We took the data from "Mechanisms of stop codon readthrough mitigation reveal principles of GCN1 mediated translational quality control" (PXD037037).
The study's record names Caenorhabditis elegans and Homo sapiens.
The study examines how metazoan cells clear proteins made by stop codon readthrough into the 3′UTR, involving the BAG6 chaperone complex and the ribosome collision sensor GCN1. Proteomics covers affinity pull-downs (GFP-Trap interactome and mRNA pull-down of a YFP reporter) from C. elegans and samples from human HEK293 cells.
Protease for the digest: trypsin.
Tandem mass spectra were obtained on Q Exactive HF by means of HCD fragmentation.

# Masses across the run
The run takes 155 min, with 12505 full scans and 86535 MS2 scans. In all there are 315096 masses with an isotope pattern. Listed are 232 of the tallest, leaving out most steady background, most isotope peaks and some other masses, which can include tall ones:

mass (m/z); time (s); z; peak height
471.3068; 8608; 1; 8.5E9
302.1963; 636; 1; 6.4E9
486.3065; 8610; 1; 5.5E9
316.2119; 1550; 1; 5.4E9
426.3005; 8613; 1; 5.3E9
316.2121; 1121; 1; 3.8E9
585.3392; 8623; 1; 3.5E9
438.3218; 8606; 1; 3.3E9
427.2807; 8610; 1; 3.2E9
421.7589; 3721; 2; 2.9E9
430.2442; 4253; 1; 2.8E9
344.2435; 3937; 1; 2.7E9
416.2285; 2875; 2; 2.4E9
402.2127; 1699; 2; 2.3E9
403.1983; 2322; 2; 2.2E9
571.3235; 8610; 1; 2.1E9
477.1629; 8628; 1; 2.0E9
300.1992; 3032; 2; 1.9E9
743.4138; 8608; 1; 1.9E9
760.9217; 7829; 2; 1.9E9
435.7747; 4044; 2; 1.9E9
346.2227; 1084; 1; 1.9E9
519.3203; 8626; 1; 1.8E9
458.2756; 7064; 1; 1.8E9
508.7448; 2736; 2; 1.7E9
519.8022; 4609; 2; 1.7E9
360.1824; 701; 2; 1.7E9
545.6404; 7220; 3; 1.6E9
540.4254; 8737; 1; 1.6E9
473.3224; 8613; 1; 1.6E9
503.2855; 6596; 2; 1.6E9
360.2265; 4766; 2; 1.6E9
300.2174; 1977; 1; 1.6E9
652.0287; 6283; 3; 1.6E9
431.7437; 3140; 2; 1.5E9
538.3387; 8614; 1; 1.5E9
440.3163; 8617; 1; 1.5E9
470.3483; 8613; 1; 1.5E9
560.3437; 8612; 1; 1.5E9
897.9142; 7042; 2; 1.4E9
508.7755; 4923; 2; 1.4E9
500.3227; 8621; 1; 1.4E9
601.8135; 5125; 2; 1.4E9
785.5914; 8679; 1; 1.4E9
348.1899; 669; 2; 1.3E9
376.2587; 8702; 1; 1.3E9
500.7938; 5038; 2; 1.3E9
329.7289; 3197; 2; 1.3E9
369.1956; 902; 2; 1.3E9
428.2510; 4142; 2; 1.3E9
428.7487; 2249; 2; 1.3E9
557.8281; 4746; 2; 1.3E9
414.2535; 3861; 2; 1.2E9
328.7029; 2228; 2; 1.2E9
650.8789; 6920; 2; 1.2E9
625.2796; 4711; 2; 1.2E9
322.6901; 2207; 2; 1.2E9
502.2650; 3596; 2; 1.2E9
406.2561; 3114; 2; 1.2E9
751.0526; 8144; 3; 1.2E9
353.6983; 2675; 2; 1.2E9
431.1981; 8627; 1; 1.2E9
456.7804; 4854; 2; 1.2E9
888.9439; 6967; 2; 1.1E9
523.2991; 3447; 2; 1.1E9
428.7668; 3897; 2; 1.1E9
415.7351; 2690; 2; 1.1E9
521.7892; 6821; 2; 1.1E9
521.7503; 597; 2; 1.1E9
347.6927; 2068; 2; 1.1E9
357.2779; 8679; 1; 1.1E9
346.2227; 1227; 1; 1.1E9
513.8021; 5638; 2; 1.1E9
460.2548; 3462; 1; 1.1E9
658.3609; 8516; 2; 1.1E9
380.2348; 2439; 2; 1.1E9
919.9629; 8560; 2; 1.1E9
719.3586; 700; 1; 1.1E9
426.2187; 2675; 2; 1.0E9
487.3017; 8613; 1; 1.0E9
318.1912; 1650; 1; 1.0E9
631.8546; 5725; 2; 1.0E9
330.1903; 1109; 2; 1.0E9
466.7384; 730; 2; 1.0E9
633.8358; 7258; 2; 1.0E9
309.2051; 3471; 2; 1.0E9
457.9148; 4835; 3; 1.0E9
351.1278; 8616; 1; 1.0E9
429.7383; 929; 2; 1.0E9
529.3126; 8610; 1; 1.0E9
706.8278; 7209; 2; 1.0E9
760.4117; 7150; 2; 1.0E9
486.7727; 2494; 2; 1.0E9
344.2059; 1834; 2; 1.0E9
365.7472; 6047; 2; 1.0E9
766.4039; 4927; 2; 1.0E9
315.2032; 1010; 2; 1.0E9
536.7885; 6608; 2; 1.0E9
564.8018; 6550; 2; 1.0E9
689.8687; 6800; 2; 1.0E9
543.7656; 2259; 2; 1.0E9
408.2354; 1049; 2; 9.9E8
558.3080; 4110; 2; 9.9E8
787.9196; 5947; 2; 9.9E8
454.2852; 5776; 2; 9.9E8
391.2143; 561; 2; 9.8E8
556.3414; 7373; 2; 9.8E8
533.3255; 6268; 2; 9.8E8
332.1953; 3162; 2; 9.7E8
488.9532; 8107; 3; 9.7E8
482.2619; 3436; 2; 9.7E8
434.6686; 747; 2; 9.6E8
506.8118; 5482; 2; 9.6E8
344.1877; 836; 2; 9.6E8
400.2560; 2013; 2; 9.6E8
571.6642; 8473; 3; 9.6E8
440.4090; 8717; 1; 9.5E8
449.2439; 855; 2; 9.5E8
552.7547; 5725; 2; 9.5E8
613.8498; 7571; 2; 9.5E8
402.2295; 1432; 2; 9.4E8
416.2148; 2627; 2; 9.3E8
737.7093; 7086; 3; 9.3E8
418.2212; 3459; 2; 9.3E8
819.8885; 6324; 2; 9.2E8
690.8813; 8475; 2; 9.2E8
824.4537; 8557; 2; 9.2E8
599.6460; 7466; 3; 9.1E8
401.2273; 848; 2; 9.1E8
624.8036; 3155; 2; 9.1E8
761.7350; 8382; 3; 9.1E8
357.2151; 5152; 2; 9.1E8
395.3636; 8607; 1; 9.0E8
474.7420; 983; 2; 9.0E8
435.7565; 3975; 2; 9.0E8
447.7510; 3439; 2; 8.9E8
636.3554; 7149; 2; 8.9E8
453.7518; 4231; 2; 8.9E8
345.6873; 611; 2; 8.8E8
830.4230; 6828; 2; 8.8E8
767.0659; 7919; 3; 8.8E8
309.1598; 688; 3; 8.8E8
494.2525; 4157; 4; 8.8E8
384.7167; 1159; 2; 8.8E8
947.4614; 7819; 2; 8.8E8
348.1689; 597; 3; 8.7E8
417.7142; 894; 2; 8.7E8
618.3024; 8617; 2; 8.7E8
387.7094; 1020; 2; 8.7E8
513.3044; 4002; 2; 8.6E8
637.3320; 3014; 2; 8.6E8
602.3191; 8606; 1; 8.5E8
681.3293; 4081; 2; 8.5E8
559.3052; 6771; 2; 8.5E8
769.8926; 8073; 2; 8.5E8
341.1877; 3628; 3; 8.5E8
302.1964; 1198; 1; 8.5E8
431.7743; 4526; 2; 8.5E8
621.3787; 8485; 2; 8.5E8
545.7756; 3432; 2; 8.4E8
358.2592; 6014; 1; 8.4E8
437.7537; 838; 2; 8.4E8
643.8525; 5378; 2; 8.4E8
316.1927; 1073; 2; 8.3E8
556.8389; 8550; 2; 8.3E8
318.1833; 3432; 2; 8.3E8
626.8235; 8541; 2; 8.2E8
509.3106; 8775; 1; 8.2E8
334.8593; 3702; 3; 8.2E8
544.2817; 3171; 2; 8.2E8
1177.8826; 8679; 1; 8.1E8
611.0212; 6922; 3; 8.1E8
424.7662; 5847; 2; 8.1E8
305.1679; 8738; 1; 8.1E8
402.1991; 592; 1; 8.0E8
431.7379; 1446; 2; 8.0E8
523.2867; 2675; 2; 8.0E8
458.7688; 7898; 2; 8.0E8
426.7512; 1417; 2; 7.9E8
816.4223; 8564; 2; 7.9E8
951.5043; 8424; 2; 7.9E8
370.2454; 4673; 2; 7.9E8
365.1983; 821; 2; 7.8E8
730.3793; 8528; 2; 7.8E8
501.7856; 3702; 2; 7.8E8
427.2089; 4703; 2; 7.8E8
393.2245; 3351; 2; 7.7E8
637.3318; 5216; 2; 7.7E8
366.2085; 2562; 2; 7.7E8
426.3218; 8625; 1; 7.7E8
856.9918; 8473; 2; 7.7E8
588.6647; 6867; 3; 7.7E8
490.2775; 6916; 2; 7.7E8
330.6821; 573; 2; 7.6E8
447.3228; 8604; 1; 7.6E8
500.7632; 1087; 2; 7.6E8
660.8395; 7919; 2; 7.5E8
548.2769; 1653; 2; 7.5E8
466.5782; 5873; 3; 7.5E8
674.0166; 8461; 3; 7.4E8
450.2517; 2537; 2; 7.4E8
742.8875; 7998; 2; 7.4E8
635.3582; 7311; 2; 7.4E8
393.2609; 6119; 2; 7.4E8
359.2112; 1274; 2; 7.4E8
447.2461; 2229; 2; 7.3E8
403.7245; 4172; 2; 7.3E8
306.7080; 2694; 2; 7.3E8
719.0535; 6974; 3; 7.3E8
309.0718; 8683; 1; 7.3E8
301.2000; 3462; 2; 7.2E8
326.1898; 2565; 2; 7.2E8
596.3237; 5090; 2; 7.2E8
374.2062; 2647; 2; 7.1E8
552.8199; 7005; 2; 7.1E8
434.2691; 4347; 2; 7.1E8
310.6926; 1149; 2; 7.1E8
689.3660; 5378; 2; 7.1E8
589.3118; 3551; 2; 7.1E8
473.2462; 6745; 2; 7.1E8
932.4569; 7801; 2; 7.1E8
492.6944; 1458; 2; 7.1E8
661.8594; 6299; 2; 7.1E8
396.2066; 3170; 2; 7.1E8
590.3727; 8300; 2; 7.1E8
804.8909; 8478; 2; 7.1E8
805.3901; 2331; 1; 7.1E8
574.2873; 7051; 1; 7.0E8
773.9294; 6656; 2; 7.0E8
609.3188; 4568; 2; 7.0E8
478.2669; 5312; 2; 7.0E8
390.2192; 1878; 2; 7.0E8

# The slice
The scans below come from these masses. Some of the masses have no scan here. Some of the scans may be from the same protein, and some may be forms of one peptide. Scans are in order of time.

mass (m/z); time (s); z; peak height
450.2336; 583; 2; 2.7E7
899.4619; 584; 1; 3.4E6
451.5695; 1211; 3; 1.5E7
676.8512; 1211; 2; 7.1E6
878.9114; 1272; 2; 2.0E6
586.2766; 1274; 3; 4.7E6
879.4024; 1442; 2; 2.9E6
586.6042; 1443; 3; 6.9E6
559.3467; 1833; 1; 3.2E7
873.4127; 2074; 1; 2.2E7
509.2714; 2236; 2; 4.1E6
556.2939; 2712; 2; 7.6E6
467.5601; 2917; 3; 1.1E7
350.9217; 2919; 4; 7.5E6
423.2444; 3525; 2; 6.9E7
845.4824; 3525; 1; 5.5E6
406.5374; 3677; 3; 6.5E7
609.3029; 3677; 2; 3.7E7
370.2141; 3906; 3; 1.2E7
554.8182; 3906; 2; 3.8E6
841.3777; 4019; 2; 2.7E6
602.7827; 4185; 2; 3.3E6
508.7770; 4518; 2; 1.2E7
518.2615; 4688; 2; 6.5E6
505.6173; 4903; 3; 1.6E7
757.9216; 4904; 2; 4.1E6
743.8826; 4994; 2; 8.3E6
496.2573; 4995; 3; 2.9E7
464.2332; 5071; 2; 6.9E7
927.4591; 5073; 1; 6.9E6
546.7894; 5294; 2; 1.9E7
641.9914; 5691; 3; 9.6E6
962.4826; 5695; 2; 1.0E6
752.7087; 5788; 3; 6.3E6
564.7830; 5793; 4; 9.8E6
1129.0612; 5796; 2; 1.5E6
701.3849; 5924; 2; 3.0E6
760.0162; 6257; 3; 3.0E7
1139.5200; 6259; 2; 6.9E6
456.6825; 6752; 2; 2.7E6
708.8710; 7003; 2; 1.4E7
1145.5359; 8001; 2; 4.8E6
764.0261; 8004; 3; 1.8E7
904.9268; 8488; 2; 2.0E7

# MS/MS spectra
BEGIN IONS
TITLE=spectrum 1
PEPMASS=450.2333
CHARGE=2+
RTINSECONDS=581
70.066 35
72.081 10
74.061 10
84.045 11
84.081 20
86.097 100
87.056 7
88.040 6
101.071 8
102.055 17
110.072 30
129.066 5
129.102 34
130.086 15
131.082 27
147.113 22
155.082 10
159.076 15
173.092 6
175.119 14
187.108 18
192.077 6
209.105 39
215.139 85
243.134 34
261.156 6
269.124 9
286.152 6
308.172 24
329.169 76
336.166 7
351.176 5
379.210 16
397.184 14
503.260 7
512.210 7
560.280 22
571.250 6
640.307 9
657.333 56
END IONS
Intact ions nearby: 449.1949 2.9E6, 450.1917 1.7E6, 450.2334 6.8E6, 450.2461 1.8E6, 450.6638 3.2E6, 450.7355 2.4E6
Rank 1: IEPGNQNK
ID confidence: very strong
Protein: Phosphatidic acid phosphatase type 2/haloperoxidase domain-containing protein (plpp-1.3, Q19403)
Peak assignments: 86.097: immonium L/I, 215.139: a2, 329.169: y6++, 657.333: y6, 70.066: immonium P, 129.102: y1-H2O, 243.134: b2, 147.113: y1, 560.280: y5, 84.081: immonium K-NH3, 102.055: immonium E, 130.086: y1-NH3, 397.184: internal PGNQ, 84.045: immonium E-H2O, 155.082: internal PG, 640.307: y6-NH3, 269.124: internal PGN, 101.071: immonium Q, 87.056: immonium N, 503.260: y4, 261.156: y2

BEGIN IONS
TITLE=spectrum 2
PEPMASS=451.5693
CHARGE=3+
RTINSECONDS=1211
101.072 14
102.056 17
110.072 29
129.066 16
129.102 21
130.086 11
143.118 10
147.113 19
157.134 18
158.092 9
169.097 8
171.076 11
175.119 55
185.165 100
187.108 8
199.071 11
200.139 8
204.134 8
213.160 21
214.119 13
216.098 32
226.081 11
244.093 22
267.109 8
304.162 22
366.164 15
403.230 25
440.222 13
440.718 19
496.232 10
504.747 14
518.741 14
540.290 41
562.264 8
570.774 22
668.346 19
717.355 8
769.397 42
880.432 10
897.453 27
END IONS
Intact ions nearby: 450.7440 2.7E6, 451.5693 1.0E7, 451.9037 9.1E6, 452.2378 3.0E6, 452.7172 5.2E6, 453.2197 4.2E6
Rank 1: IVNEQTQHVER
ID confidence: very strong
Protein: Protein containing ALS2cr12 (ALS2CR12) signature (pals-14, G5ED04)
Peak assignments: 185.165: a2, 175.119: y1, 769.397: y6, 540.290: y4, 216.098: internal NE-CO, 110.072: immonium H, 897.453: y7, 403.230: y3, 244.093: internal NE, 570.774: y9++, 304.162: y2, 213.160: b2, 440.718: y7-NH3++, 668.346: y5, 102.056: immonium E, 504.747: y8-H2O++, 101.072: immonium Q, 214.119: internal VN, 440.222: y7-H2O++, 226.081: internal NE-H2O, 880.432: y7-NH3, 158.092: y1-NH3, 562.264: y9-NH3++

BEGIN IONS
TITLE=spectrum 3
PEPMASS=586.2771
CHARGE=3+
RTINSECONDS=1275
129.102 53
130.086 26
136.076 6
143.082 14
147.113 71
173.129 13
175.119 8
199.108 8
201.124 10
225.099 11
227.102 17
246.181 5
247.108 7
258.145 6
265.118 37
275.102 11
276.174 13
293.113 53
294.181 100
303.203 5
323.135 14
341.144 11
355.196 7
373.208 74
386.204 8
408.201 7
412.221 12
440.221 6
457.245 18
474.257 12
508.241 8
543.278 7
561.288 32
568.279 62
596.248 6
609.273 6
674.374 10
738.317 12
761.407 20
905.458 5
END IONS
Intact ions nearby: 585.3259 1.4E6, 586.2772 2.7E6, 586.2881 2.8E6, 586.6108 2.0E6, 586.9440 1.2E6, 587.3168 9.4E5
Rank 1: AAGAHSNENGSSISTPEK
ID confidence: very strong
Protein: Trimeric intracellular cation channel type 1B.1 (tric-1B.1, Q9NA75)
Peak assignments: 373.208: y3, 147.113: y1, 129.102: y1-H2O, 561.288: y5, 130.086: y1-NH3, 761.407: y7, 143.082: b2, 738.317: b8, 474.257: y4, 674.374: y6, 543.278: y5-H2O, 355.196: y3-H2O, 408.201: b5, 609.273: b7, 258.145: y2-H2O, 905.458: y9

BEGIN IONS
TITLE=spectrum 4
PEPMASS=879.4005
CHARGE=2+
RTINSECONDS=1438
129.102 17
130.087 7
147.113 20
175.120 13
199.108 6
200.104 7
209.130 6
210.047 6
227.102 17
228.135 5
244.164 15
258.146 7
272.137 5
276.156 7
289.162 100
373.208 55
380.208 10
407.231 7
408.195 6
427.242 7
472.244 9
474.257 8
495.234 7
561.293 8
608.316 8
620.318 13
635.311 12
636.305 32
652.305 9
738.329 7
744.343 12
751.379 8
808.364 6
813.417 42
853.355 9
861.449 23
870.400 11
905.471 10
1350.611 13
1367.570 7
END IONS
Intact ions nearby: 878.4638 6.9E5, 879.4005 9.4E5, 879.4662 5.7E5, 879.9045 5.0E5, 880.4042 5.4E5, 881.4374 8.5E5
Against scan 3, this peptide measures about 0.98 Da heavier. Shared peaks include scan 3's b5, b8, y1, y3, y4, y5 and y9.
Rank 1: AAGAHSNEN[Deamidated]GSSISTPEK
ID confidence: very strong
Protein: Trimeric intracellular cation channel type 1B.1 (tric-1B.1, Q9NA75)
Peak assignments: 373.208: y3, 147.113: y1, 129.102: y1-H2O, 1350.611: y13, 744.343: y14++, 870.400: p-H2O++, 905.471: y9, 380.208: a5, 853.355: b9, 474.257: y4, 561.293: y5, 200.104: b3, 495.234: b6, 1367.570: b15-H2O, 130.087: y1-NH3, 258.146: y2-H2O, 738.329: b8, 276.156: y2, 808.364: y16++, 408.195: b5

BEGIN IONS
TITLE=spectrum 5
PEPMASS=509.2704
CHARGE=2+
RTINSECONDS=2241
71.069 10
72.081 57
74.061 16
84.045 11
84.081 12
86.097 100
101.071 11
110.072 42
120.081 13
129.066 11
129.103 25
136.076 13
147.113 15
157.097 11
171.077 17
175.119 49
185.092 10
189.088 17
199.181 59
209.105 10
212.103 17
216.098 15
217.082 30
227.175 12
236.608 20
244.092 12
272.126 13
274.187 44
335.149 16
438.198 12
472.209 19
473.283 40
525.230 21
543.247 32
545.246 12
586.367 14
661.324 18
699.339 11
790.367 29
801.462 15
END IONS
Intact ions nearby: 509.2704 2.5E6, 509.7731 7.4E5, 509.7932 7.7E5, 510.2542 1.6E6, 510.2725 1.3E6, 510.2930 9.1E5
Rank 1: TDTNIAQVR
ID confidence: very strong
Protein: LysM domain-containing protein (lmd-1, A5JYU6)
Peak assignments: 86.097: immonium L/I, 72.081: immonium V, 175.119: y1, 274.187: y2, 473.283: y4, 217.082: b2, 189.088: a2, 74.061: a1, 216.098: internal TN, 801.462: y7, 586.367: y5, 101.071: immonium Q, 84.045: immonium Q-NH3

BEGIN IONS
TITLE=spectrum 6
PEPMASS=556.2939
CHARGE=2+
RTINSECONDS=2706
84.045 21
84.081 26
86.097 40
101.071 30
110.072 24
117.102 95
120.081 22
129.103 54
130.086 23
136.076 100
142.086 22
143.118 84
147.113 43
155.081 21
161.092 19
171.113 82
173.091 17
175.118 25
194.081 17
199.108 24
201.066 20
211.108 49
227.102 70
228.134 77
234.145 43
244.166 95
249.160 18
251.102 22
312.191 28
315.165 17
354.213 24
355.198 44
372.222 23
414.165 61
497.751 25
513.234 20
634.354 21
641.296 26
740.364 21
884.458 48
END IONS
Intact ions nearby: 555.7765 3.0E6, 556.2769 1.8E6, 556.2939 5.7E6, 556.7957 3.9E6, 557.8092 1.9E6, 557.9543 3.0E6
Rank 1: VQSYYVQPK
ID confidence: very strong
Protein: Alpha-(1,3)-fucosyltransferase fut-3 (fut-3, G5EFP5)
Peak assignments: 136.076: immonium Y, 244.166: y2, 228.134: b2, 414.165: internal SYY, 129.103: y1-H2O, 211.108: b2-NH3, 884.458: y7, 355.198: y3-NH3, 147.113: y1, 101.071: immonium Q, 641.296: b5, 84.081: immonium K-NH3, 497.751: y8-H2O++, 354.213: y3-H2O, 130.086: y1-NH3, 372.222: y3, 634.354: y5, 740.364: b6, 84.045: immonium Q-NH3, 513.234: internal SYYV, 315.165: b3

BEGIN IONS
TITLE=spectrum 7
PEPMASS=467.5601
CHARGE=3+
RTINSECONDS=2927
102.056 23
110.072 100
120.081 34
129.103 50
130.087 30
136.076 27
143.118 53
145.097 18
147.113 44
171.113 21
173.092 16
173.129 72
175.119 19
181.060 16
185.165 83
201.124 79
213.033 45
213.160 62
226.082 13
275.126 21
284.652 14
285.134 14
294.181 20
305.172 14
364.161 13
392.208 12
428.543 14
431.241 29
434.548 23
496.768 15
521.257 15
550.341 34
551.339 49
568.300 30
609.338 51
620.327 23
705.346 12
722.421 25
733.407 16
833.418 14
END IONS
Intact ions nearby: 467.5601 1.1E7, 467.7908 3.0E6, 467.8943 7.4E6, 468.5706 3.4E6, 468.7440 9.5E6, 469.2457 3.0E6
Rank 1: ENM[Oxidation]ESLIHHFK
ID confidence: strong
Protein: Probable NADH dehydrogenase [ubiquinone] iron-sulfur protein 2, mitochondrial (gas-1, Q93873)
Peak assignments: 110.072: immonium H, 129.103: y1-H2O, 147.113: y1, 120.081: immonium F, 130.087: y1-NH3, 568.300: y4, 431.241: y3, 102.056: a1, 294.181: y2, 496.768: y8-H2O++, 284.652: y4++, 226.082: b2-H2O

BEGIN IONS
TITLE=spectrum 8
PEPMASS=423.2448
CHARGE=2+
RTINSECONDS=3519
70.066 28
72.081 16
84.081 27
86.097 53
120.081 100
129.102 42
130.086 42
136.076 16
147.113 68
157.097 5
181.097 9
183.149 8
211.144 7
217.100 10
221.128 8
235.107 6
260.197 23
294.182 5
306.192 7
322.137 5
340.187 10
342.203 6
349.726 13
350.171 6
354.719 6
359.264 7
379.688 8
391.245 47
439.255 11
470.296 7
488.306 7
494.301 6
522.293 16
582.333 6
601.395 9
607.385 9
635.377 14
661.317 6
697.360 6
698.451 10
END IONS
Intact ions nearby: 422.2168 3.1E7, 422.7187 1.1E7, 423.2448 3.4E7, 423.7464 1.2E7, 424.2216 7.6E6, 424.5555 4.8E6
Rank 1: M[Oxidation]PIEVLK
ID confidence: very strong
Protein: Uncharacterized protein Y92H12BR.3 (Y92H12BR.3, Q9BPN8)
Peak assignments: 147.113: y1, 86.097: immonium L/I, 391.245: p-CH4SO++, 130.086: y1-NH3, 129.102: y1-H2O, 70.066: immonium P, 84.081: immonium K-NH3, 260.197: y2, 522.293: b5-CH4SO, 72.081: immonium V, 635.377: b6-CH4SO, 349.726: y6++, 439.255: internal PIEV, 340.187: internal PIE, 698.451: y6, 217.100: a2, 181.097: b2-CH4SO, 601.395: y5, 183.149: internal PI-CO, 470.296: y4-H2O, 488.306: y4, 359.264: y3, 211.144: internal PI, 342.203: internal IEV, 294.182: b3-CH4SO

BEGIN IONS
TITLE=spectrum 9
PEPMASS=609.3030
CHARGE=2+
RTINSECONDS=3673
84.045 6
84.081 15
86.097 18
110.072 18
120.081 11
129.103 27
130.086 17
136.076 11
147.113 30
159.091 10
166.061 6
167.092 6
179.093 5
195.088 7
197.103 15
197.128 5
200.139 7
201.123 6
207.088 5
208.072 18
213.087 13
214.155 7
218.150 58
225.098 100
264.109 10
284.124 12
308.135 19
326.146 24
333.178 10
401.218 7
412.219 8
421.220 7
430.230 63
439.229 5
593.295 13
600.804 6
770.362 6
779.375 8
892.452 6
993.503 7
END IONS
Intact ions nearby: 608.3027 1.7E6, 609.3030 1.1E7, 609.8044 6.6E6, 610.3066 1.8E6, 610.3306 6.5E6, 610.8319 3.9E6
Rank 1: SHTIWYPDAK
ID confidence: very strong
Protein: Probable NADH dehydrogenase [ubiquinone] iron-sulfur protein 2, mitochondrial (gas-1, Q93873)
Peak assignments: 225.098: b2, 430.230: y4, 218.150: y2, 147.113: y1, 129.103: y1-H2O, 326.146: b3, 308.135: b3-H2O, 110.072: immonium H, 86.097: immonium L/I, 130.086: y1-NH3, 84.081: immonium K-NH3, 197.103: a2, 213.087: internal PD, 593.295: y5, 284.124: internal PDA, 136.076: immonium Y, 159.091: immonium W, 333.178: y3, 412.219: y4-H2O, 779.375: y6, 421.220: b4-H2O, 401.218: internal TIW, 200.139: y2-H2O, 993.503: y8, 201.123: y2-NH3, 892.452: y7, 770.362: b6-H2O, 439.229: b4, 207.088: b2-H2O

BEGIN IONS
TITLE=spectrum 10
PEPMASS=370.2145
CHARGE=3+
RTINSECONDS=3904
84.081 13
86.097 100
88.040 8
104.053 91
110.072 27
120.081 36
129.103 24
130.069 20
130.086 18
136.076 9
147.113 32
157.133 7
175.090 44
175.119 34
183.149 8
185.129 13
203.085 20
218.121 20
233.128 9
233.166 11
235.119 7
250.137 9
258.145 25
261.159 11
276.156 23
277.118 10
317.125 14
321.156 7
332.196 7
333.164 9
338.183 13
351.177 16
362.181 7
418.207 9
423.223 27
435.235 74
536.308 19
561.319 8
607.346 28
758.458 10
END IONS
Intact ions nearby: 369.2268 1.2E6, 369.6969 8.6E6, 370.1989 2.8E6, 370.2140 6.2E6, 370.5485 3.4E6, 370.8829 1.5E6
Rank 1: NVHPIIPYR
ID confidence: very strong
Protein: Uncharacterized protein Y92H12BR.3 (Y92H12BR.3, Q9BPN8)
Peak assignments: 86.097: immonium L/I, 435.235: y3, 175.119: y1, 110.072: immonium H, 218.121: y3++, 351.177: b3, 338.183: y2, 758.458: y6, 418.207: y3-NH3, 136.076: immonium Y, 333.164: b3-H2O, 561.319: b5, 321.156: y2-NH3

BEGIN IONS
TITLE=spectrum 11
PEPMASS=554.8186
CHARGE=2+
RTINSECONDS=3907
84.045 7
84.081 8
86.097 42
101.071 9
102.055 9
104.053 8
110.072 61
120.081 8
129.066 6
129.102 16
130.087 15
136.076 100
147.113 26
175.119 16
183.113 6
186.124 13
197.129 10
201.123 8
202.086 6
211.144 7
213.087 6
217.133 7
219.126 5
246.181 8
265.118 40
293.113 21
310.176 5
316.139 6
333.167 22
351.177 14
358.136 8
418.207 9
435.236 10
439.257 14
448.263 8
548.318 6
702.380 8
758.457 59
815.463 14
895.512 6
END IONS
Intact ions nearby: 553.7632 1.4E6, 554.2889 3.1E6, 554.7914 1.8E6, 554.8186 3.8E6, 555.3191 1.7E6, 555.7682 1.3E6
Same neutral mass as scan 10, in a different charge state and at about the same time. Recurring here: scan 10's b3, y1, y3 and y6.
Rank 1: NVHPIIPYR
ID confidence: very strong
Protein: Uncharacterized protein Y92H12BR.3 (Y92H12BR.3, Q9BPN8)
Peak assignments: 136.076: immonium Y, 110.072: immonium H, 758.457: y6, 86.097: immonium L/I, 333.167: b3-H2O, 175.119: y1, 351.177: b3, 186.124: a2, 435.236: y3, 418.207: y3-NH3, 448.263: y7++, 211.144: internal PI, 548.318: y4, 895.512: y7

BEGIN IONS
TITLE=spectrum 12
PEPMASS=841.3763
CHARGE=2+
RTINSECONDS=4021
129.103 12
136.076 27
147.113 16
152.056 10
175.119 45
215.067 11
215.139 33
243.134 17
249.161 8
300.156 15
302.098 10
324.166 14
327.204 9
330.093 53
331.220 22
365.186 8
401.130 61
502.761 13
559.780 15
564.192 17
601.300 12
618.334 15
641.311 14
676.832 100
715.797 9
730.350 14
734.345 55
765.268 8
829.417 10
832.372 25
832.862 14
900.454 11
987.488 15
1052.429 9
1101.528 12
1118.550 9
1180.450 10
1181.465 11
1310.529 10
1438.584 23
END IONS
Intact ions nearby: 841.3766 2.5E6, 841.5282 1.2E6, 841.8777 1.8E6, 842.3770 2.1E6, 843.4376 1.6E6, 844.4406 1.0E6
Rank 1: [Acetyl]-GDDAYNSAVEASERR
ID confidence: very strong
Protein: Protein containing ALS2cr12 (ALS2CR12) signature (pals-14, G5ED04)
Peak assignments: 676.832: y12++, 401.130: b4, 734.345: y13++, 330.093: b3, 175.119: y1, 136.076: immonium Y, 832.372: p-H2O++, 331.220: y2, 564.192: b5, 618.334: y5, 987.488: y9-NH3, 300.156: internal AVE, 559.780: y10++, 641.311: y11++, 730.350: y6-NH3, 832.862: p-NH3++, 502.761: y9++, 601.300: y5-NH3, 1101.528: y10-NH3, 900.454: y8-NH3, 215.067: b2, 302.098: a3, 829.417: y7-NH3, 1118.550: y10, 765.268: b7

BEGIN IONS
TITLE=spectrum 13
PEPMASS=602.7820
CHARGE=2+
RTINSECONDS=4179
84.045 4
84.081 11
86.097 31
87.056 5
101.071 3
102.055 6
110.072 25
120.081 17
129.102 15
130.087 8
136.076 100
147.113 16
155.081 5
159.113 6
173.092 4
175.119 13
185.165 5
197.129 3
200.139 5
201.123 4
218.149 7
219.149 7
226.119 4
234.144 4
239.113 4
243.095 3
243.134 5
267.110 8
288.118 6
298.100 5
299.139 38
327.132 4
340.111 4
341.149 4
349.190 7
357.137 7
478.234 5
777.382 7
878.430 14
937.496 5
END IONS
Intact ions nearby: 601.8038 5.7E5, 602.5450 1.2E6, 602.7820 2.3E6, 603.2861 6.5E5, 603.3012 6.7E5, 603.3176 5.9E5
Rank 1: YYTGEIEMAK
ID confidence: very strong
Protein: Protein containing ALS2cr12 (ALS2CR12) signature (pals-14, G5ED04)
Peak assignments: 136.076: immonium Y, 299.139: a2, 86.097: immonium L/I, 147.113: y1, 129.102: y1-H2O, 878.430: y8, 84.081: immonium K-NH3, 130.087: y1-NH3, 218.149: y2, 777.382: y7, 349.190: y3, 288.118: internal TGE, 102.055: immonium E, 200.139: y2-H2O, 478.234: y4, 243.134: internal EI, 84.045: immonium E-H2O, 201.123: y2-NH3, 327.132: b2

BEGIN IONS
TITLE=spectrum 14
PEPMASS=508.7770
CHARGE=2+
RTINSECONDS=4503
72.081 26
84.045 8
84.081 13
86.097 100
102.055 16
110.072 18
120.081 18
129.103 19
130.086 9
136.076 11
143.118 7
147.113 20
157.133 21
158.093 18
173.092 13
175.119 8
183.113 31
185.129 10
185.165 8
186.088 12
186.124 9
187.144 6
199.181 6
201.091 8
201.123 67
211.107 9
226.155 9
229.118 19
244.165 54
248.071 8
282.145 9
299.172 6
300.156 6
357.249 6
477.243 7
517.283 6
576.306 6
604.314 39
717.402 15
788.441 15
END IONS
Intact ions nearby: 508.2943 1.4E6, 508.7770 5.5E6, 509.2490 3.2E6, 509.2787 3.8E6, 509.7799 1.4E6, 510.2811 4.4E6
Rank 1: none found

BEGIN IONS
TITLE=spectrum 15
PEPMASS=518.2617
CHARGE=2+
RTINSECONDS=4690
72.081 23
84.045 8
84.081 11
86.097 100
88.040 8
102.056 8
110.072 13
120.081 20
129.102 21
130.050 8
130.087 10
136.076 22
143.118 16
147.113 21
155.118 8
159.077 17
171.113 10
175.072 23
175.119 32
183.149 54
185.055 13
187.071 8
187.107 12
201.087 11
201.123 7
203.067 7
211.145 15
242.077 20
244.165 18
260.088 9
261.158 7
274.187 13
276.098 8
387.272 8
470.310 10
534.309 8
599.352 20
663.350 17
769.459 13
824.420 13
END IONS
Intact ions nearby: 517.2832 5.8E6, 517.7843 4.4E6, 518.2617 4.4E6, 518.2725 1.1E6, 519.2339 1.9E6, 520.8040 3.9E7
Rank 1: DSGLEM[Oxidation]IVR
ID confidence: very strong
Protein: Uncharacterized protein Y92H12BR.3 (Y92H12BR.3, Q9BPN8)
Peak assignments: 86.097: immonium L/I, 175.119: y1, 72.081: immonium V, 175.072: a2, 242.077: b3-H2O, 599.352: y5-CH4SO, 663.350: y5, 143.118: internal GL-CO, 769.459: y7-CH4SO, 185.055: b2-H2O, 274.187: y2, 171.113: internal GL, 470.310: y4-CH4SO, 260.088: b3, 102.056: immonium E, 84.045: immonium E-H2O, 387.272: y3, 534.309: y4, 88.040: a1, 203.067: b2

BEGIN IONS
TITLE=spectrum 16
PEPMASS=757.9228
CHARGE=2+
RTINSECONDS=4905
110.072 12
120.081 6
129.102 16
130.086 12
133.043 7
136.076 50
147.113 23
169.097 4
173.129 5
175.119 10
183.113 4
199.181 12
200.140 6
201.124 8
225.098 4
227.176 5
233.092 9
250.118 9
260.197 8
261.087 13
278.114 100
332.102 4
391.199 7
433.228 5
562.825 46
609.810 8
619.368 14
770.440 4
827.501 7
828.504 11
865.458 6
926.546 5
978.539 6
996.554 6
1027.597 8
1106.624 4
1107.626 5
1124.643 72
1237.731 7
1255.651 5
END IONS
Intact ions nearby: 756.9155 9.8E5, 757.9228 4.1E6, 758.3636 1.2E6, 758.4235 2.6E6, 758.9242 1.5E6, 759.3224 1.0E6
Rank 1: YNLPTGVRPEQIK
ID confidence: very strong
Protein: SHSP domain-containing protein (hsp-17, Q20660)
Peak assignments: 278.114: b2, 1124.643: y10, 136.076: immonium Y, 562.825: y10++, 147.113: y1, 129.102: y1-H2O, 619.368: y11++, 261.087: b2-NH3, 130.086: y1-NH3, 250.118: a2, 260.197: y2, 1027.597: y9, 391.199: b3, 1237.731: y11, 1107.626: y10-NH3, 926.546: y8, 1255.651: b11, 1106.624: y10-H2O

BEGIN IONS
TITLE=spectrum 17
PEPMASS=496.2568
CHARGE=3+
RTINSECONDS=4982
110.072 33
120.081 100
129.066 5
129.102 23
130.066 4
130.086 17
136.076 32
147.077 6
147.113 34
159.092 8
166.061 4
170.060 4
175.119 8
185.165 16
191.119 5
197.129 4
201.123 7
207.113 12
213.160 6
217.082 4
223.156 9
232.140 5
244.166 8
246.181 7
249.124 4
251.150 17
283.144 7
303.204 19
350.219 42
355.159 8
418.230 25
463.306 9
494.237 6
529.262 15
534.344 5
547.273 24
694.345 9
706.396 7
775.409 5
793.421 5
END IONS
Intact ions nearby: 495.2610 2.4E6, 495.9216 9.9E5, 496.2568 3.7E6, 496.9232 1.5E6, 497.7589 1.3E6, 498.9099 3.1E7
Rank 1: VIHIAGDSFEN[Deamidated]GVK
ID confidence: very strong
Protein: Uncharacterized protein Y92H12BR.3 (Y92H12BR.3, Q9BPN8)
Peak assignments: 120.081: immonium F, 350.219: b3, 147.113: y1, 110.072: immonium H, 418.230: y4, 547.273: y5, 129.102: y1-H2O, 303.204: y3, 130.086: y1-NH3, 251.150: internal IH, 185.165: a2, 529.262: y5-H2O, 463.306: b4, 694.345: y6, 223.156: internal IH-CO, 246.181: y2, 706.396: b7, 213.160: b2, 775.409: b8-H2O, 534.344: b5, 793.421: b8, 129.066: internal AG

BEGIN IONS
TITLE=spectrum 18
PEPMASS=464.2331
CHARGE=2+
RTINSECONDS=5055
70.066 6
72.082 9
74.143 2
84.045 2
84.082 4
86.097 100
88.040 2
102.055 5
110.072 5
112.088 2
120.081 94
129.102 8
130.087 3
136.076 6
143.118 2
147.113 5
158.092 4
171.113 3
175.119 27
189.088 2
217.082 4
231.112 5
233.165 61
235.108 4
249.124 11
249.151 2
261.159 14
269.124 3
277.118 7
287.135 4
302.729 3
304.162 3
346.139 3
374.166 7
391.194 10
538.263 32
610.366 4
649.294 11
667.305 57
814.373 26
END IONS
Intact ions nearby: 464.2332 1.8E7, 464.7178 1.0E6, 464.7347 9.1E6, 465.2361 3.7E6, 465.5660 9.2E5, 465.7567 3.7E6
Rank 1: LFEFSER
ID confidence: strong
Protein: Probable NADH dehydrogenase [ubiquinone] iron-sulfur protein 2, mitochondrial (gas-1, Q93873)
Peak assignments: 86.097: immonium L/I, 120.081: immonium F, 233.165: a2, 667.305: y5, 538.263: y4, 175.119: y1, 814.373: y6, 261.159: b2, 649.294: y5-H2O, 249.124: internal FE-CO, 391.194: y3, 277.118: internal FE, 374.166: y3-NH3, 102.055: immonium E, 158.092: y1-NH3, 287.135: y2-NH3, 217.082: internal SE, 235.108: internal FS, 304.162: y2, 112.088: immonium R-NH3, 84.045: immonium E-H2O, 189.088: internal SE-CO

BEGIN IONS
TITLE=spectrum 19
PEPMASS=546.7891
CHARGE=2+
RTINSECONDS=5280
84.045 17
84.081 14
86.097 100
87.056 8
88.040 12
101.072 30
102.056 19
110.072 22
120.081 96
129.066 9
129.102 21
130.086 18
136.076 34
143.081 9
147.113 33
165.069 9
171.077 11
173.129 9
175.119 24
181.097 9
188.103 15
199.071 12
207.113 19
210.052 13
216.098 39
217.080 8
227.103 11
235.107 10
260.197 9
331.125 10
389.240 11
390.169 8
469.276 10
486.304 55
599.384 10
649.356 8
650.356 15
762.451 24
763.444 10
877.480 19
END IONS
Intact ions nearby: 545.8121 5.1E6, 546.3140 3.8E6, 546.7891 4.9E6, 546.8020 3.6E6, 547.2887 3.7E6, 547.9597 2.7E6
Rank 1: NTDYIPTLR
ID confidence: very strong
Protein: PUA domain-containing protein (C11D2.7, Q8MXH7)
Peak assignments: 86.097: immonium L/I, 486.304: y4, 216.098: b2, 136.076: immonium Y, 762.451: y6, 175.119: y1, 877.480: y7, 188.103: a2, 199.071: b2-NH3, 88.040: immonium D, 331.125: b3, 599.384: y5, 469.276: y4-NH3, 87.056: a1

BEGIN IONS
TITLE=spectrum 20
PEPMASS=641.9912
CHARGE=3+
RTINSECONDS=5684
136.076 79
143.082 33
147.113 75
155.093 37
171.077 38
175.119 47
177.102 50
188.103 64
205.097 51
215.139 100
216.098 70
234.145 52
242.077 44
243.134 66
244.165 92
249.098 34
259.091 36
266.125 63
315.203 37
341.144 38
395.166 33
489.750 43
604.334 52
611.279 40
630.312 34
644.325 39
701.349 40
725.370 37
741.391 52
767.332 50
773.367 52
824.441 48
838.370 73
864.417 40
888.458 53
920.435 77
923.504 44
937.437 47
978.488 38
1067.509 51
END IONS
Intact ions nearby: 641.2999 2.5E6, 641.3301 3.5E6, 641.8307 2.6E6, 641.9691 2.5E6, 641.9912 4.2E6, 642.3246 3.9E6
Rank 1: HQLDSADAVVFHAADISK
ID confidence: very strong
Protein: Alpha-(1,3)-fucosyltransferase fut-3 (fut-3, G5EFP5)
Peak assignments: 147.113: y1, 838.370: b8, 266.125: b2, 888.458: y8, 604.334: y6, 234.145: y2, 741.391: y7, 767.332: b7, 937.437: b9, 249.098: b2-NH3, 395.166: internal HAAD
Probably co-isolated: NTFFEVDDAPK (2+, m/z 641.80): 216.098: b2, 244.165: y2, 315.203: y3, 644.325: y6, 773.367: y7, 920.435: y8, 1067.509: y9

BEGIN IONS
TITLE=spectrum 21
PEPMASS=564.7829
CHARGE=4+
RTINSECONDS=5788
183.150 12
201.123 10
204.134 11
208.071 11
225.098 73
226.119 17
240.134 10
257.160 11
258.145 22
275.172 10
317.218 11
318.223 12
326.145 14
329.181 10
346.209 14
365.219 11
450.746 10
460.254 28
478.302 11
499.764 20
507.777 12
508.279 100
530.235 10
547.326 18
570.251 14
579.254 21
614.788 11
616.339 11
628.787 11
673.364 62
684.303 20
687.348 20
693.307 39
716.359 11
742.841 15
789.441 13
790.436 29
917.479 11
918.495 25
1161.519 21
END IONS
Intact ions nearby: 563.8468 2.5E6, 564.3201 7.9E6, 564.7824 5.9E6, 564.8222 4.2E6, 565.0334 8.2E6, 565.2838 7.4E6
Rank 1: SHTGFFVEDHVEVVGGVNAQK
ID confidence: very strong
Protein: Uncharacterized protein Y92H12BR.3 (Y92H12BR.3, Q9BPN8)
Peak assignments: 225.098: b2, 673.364: y7, 693.307: b12++, 460.254: y4, 258.145: y2-NH3, 579.254: b10++, 684.303: b12-H2O++, 742.841: b13++, 346.209: y3, 570.251: b10-H2O++, 326.145: b3, 628.787: b11++, 257.160: y2-H2O, 616.339: y6, 329.181: y3-NH3, 275.172: y2, 530.235: b5

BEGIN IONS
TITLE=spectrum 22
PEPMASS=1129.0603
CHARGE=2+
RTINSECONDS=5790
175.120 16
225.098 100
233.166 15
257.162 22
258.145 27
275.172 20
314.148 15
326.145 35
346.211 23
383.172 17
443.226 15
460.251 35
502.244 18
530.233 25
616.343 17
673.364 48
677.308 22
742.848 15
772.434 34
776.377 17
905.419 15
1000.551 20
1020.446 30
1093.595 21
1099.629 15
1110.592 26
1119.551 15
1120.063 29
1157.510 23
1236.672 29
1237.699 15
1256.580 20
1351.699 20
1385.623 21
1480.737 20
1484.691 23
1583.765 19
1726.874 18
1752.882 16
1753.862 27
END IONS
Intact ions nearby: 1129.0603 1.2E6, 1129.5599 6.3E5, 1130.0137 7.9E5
Rank 1: SHTGFFVEDHVEVVGGVNAQK as its M+1 isotope
ID confidence: very strong
Protein: Uncharacterized protein Y92H12BR.3 (Y92H12BR.3, Q9BPN8)
Peak assignments: 225.098: b2, 673.364: y7, 460.251: y4, 326.145: b3, 772.434: y8, 1020.446: b9, 1236.672: y12, 1120.063: p-NH3++, 258.145: y2-NH3, 530.233: b5, 1484.691: b13, 346.211: y3, 1157.510: b10, 677.308: b6, 257.162: y2-H2O, 1385.623: b12, 1480.737: y14, 275.172: y2, 1351.699: y13, 1000.551: y10, 1256.580: b11, 1583.765: b14, 1726.874: y16, 502.244: a5, 776.377: b7, 383.172: b4, 616.343: y6, 1099.629: y11, 314.148: internal NAQ, 443.226: y4-NH3, 1119.551: p-H2O++, 905.419: b8, 742.848: b13++

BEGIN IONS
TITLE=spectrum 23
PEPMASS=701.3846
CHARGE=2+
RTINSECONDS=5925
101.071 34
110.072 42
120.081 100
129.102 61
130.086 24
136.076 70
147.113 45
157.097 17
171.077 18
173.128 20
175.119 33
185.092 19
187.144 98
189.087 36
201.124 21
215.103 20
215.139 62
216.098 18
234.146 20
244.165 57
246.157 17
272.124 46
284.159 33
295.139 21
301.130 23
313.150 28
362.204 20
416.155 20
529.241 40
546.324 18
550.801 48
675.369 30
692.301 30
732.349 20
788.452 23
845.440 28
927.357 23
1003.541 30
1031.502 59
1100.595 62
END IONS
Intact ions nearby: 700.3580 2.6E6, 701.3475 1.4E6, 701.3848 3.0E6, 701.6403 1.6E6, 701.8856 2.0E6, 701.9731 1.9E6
Rank 1: TSIPSQIEALQSK
ID confidence: very strong
Protein: DyNactin Complex component (dnc-3, Q965K5)
Peak assignments: 1100.595: y10, 129.102: y1-H2O, 550.801: y10++, 147.113: y1, 189.087: b2, 101.071: immonium Q, 284.159: b3-H2O, 1003.541: y9, 675.369: y6, 313.150: internal PSQ, 130.086: y1-NH3, 788.452: y7, 295.139: internal PSQ-H2O, 234.146: y2, 362.204: y3, 171.077: b2-H2O, 546.324: y5

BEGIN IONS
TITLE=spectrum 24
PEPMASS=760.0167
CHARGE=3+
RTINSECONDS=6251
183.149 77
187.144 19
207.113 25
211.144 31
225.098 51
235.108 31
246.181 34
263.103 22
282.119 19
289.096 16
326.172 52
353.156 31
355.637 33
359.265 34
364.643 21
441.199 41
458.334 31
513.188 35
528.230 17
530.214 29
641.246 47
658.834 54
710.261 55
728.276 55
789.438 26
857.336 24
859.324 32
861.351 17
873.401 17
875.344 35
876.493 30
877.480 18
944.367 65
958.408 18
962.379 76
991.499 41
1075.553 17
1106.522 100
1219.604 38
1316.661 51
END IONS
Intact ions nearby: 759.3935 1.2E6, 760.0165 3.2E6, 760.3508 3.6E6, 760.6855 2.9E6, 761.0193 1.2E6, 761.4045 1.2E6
Rank 1: SHGAC[Carbamidomethyl]QSFSPLDDSSEDVLVK
ID confidence: very strong
Protein: Uncharacterized protein Y92H12BR.3 (Y92H12BR.3, Q9BPN8)
Peak assignments: 1106.522: y10, 183.149: internal PL-CO, 962.379: b9, 944.367: b9-H2O, 710.261: b7-H2O, 728.276: b7, 658.834: y12++, 326.172: internal PLD, 1316.661: y12, 225.098: b2, 641.246: b6, 441.199: internal PLDD, 991.499: y9, 1219.604: y11, 513.188: b5, 875.344: b8, 246.181: y2, 359.265: y3, 355.637: b7-H2O++, 235.108: internal SF, 211.144: internal PL, 458.334: y4, 353.156: b4, 530.214: b10++, 789.438: y7, 207.113: internal SF-CO, 857.336: b8-H2O, 364.643: b7++, 282.119: b3, 528.230: internal PLDDS, 289.096: internal C[Carbamidomethyl]Q

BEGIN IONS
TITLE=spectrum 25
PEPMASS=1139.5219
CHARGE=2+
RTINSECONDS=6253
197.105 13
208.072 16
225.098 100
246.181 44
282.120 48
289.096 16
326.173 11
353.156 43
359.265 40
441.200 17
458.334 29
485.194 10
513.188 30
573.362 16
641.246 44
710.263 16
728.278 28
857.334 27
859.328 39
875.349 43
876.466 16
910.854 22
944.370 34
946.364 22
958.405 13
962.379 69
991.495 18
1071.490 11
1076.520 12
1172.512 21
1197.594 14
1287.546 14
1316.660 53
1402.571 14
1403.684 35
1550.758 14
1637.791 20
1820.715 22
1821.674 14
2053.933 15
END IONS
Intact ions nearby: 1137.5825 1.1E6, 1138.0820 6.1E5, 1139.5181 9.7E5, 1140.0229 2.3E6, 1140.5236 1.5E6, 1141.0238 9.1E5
Same neutral mass as scan 24, in a different charge state and at about the same time. The peaks in common include that scan's b7, b8, b9, y2, y3, y4, y9 and y12.
Rank 1: SHGAC[Carbamidomethyl]QSFSPLDDSSEDVLVK
ID confidence: very strong
Protein: Uncharacterized protein Y92H12BR.3 (Y92H12BR.3, Q9BPN8)
Peak assignments: 225.098: b2, 962.379: b9, 1316.660: y12, 282.120: b3, 246.181: y2, 641.246: b6, 353.156: b4, 875.349: b8, 359.265: y3, 1403.684: y13, 944.370: b9-H2O, 513.188: b5, 458.334: y4, 728.278: b7, 857.334: b8-H2O, 910.854: b17++, 1820.715: b17, 1172.512: b11, 1637.791: y15, 991.495: y9, 441.200: internal PLDD, 876.466: y8, 710.263: b7-H2O, 573.362: y5, 289.096: internal C[Carbamidomethyl]Q, 2053.933: y19, 1287.546: b12, 1550.758: y14, 1402.571: b13, 197.105: a2, 326.173: internal PLD, 485.194: a5

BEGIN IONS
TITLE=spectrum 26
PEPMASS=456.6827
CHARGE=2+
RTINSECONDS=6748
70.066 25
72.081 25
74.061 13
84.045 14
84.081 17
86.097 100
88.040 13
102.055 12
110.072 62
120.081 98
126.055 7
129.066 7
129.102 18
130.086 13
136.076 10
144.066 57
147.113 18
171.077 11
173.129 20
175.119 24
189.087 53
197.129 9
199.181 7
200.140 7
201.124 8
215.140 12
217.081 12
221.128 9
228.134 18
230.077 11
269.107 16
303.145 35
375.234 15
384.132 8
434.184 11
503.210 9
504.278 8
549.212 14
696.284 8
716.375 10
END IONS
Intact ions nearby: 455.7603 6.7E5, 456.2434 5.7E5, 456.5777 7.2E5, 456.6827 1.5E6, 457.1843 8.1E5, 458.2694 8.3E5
Rank 1: DTFDMHF
ID confidence: moderate
Protein: Peptide transporter family 1 (pept-1, Q21219), if the peptide is right
Peak assignments: 120.081: immonium F, 110.072: immonium H, 189.087: a2, 303.145: y2, 549.212: y4, 88.040: a1, 74.061: immonium T, 217.081: b2, 434.184: y3, 696.284: y5, 384.132: internal DMH

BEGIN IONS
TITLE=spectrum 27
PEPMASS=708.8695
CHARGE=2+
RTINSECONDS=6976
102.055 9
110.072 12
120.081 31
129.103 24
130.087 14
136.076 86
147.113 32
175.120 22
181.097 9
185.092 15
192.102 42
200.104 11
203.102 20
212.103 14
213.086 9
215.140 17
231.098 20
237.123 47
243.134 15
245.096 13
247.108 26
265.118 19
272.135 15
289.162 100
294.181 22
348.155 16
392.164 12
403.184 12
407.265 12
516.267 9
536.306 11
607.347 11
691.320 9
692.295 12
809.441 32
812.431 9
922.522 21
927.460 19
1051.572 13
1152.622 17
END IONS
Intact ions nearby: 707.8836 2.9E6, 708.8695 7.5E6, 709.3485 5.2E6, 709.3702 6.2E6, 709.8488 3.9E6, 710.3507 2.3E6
Rank 1: YTTELTTAEIFK
ID confidence: very strong
Protein: Uncharacterized protein Y92H12BR.3 (Y92H12BR.3, Q9BPN8)
Peak assignments: 136.076: immonium Y, 237.123: a2, 809.441: y7, 147.113: y1, 120.081: immonium F, 247.108: b2-H2O, 129.103: y1-H2O, 294.181: y2, 922.522: y8, 203.102: internal TT, 231.098: internal TE, 265.118: b2, 215.140: internal LT, 1152.622: y10, 348.155: b3-H2O, 243.134: internal EL, 185.092: internal TT-H2O, 130.087: y1-NH3, 1051.572: y9, 403.184: internal TTAE, 407.265: y3, 536.306: y4, 607.347: y5, 691.320: b6-H2O, 213.086: internal TE-H2O, 102.055: immonium E

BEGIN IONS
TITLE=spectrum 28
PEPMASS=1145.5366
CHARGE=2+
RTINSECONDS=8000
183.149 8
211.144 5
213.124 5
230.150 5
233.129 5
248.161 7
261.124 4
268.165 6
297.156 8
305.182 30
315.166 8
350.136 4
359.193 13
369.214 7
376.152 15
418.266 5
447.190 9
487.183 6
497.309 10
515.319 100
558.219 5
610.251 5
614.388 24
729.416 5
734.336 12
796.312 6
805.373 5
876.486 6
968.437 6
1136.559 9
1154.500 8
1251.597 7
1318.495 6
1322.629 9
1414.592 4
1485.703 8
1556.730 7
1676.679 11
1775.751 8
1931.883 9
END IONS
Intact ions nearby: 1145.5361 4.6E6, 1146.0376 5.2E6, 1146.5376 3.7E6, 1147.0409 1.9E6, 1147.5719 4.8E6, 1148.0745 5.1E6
Rank 1: KTEPYDAYADMEFDVPIGTK
ID confidence: very strong
Protein: Probable NADH dehydrogenase [ubiquinone] iron-sulfur protein 2, mitochondrial (gas-1, Q93873)
Peak assignments: 515.319: y5, 305.182: y3, 614.388: y6, 376.152: internal PYD, 359.193: b3, 734.336: b6, 1676.679: b14, 497.309: y5-H2O, 1931.883: y17, 447.190: internal PYDA, 1322.629: y12, 1136.559: y10, 1154.500: b10, 1775.751: b15, 183.149: internal PI-CO, 1485.703: y13, 1556.730: y14, 369.214: internal PIGT, 1251.597: y11, 248.161: y2, 268.165: internal PIG, 876.486: y8, 968.437: b8, 418.266: y4, 233.129: internal PY-CO, 211.144: internal PI, 729.416: y7, 213.124: b2-NH3, 610.251: internal PYDAY, 805.373: b7, 230.150: b2, 1414.592: b12, 350.136: internal YDA, 261.124: internal PY

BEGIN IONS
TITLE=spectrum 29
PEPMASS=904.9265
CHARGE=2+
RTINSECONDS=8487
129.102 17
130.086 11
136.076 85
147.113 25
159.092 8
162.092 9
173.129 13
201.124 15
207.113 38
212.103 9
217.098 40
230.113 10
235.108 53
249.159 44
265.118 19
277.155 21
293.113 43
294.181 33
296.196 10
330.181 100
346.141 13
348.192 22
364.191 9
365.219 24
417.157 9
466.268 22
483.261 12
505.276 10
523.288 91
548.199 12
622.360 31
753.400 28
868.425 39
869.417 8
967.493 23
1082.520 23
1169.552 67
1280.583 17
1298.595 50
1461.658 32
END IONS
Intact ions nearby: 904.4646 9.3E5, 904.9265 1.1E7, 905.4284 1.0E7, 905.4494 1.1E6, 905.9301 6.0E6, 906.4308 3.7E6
Rank 1: FSLYESDVDMVGTAFK
ID confidence: very strong
Protein: Uncharacterized protein Y92H12BR.3 (Y92H12BR.3, Q9BPN8)
Peak assignments: 330.181: b3-H2O, 523.288: y5, 136.076: immonium Y, 1169.552: y11, 235.108: b2, 1298.595: y12, 293.113: internal YE, 217.098: b2-H2O, 868.425: y8, 207.113: a2, 294.181: y2, 1461.658: y13, 622.360: y6, 753.400: y7, 147.113: y1, 365.219: y3, 967.493: y9, 1082.520: y10, 348.192: b3, 466.268: y4, 277.155: y2-NH3, 265.118: internal YE-CO, 129.102: y1-H2O, 1280.583: y12-H2O, 201.124: internal SL, 346.141: internal VDM, 173.129: internal SL-CO, 130.086: y1-NH3, 505.276: y5-H2O, 230.113: internal GTA, 212.103: internal GTA-H2O

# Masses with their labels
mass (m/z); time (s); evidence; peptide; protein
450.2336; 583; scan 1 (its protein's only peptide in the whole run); IEPGNQNK; plpp-1.3 (rests on one peptide)
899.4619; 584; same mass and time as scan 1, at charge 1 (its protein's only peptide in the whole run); IEPGNQNK; plpp-1.3 (rests on one peptide)
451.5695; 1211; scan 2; IVNEQTQHVER; pals-14
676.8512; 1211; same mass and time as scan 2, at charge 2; IVNEQTQHVER; pals-14
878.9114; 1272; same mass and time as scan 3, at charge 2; AAGAHSNENGSSISTPEK; tric-1B.1
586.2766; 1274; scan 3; AAGAHSNENGSSISTPEK; tric-1B.1
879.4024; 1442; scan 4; AAGAHSNEN[Deamidated]GSSISTPEK; tric-1B.1
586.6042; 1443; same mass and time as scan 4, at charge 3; AAGAHSNEN[Deamidated]GSSISTPEK; tric-1B.1
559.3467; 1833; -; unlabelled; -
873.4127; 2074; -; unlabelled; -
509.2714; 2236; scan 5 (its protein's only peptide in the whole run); TDTNIAQVR; lmd-1 (rests on one peptide)
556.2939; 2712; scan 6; VQSYYVQPK; fut-3
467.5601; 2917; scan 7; ENM[Oxidation]ESLIHHFK; gas-1
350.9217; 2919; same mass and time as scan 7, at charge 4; ENM[Oxidation]ESLIHHFK; gas-1
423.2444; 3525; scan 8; M[Oxidation]PIEVLK; Y92H12BR.3
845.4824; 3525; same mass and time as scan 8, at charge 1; M[Oxidation]PIEVLK; Y92H12BR.3
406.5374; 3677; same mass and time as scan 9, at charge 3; SHTIWYPDAK; gas-1
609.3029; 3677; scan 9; SHTIWYPDAK; gas-1
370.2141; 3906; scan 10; NVHPIIPYR; Y92H12BR.3
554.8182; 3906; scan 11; NVHPIIPYR; Y92H12BR.3
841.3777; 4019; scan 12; [Acetyl]-GDDAYNSAVEASERR; pals-14
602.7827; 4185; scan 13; YYTGEIEMAK; pals-14
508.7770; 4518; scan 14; unlabelled; -
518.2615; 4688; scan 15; DSGLEM[Oxidation]IVR; Y92H12BR.3
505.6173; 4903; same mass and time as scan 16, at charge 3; YNLPTGVRPEQIK; hsp-17
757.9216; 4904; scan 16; YNLPTGVRPEQIK; hsp-17
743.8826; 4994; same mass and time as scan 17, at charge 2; VIHIAGDSFEN[Deamidated]GVK; Y92H12BR.3
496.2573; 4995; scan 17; VIHIAGDSFEN[Deamidated]GVK; Y92H12BR.3
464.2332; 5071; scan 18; LFEFSER; gas-1
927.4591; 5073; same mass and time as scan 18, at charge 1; LFEFSER; gas-1
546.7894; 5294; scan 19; NTDYIPTLR; C11D2.7
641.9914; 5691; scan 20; HQLDSADAVVFHAADISK; fut-3
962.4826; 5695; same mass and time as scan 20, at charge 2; HQLDSADAVVFHAADISK; fut-3
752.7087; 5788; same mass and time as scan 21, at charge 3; SHTGFFVEDHVEVVGGVNAQK; Y92H12BR.3
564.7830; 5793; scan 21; SHTGFFVEDHVEVVGGVNAQK; Y92H12BR.3
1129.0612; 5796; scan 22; SHTGFFVEDHVEVVGGVNAQK as its M+1 isotope; Y92H12BR.3
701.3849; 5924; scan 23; TSIPSQIEALQSK; dnc-3
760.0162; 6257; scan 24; SHGAC[Carbamidomethyl]QSFSPLDDSSEDVLVK; Y92H12BR.3
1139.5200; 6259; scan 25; SHGAC[Carbamidomethyl]QSFSPLDDSSEDVLVK; Y92H12BR.3
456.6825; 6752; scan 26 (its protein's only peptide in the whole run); DTFDMHF (uncertain); pept-1, if the peptide is right (rests on one peptide)
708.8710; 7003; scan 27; YTTELTTAEIFK; Y92H12BR.3
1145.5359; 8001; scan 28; KTEPYDAYADMEFDVPIGTK; gas-1
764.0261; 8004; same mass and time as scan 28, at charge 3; KTEPYDAYADMEFDVPIGTK; gas-1
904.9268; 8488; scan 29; FSLYESDVDMVGTAFK; Y92H12BR.3

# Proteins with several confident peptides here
- Scans 2, 12 and 13: 3 peptides of Protein containing ALS2cr12 (ALS2CR12) signature (pals-14, G5ED04). These scans cover residues 2-16, 35-45 and 238-247 of its 355 residues.
- Scans 6 and 20: 2 peptides of Alpha-(1,3)-fucosyltransferase fut-3 (fut-3, G5EFP5). These scans cover residues 100-117 and 184-192 of its 400 residues.
- Scans 7, 9, 18 and 28: 4 peptides of Probable NADH dehydrogenase [ubiquinone] iron-sulfur protein 2, mitochondrial (gas-1, Q93873). These scans cover residues 32-41, 229-235, 323-342 and 392-402 of its 482 residues.
- Scans 8, 10, 11, 15, 17, 21, 22, 24, 25, 27 and 29: 8 peptides of Uncharacterized protein Y92H12BR.3 (Y92H12BR.3, Q9BPN8). These scans cover residues 147-167, 292-305, 334-354, 376-391, 495-503, 513-521, 538-549 and 560-566 of its 637 residues.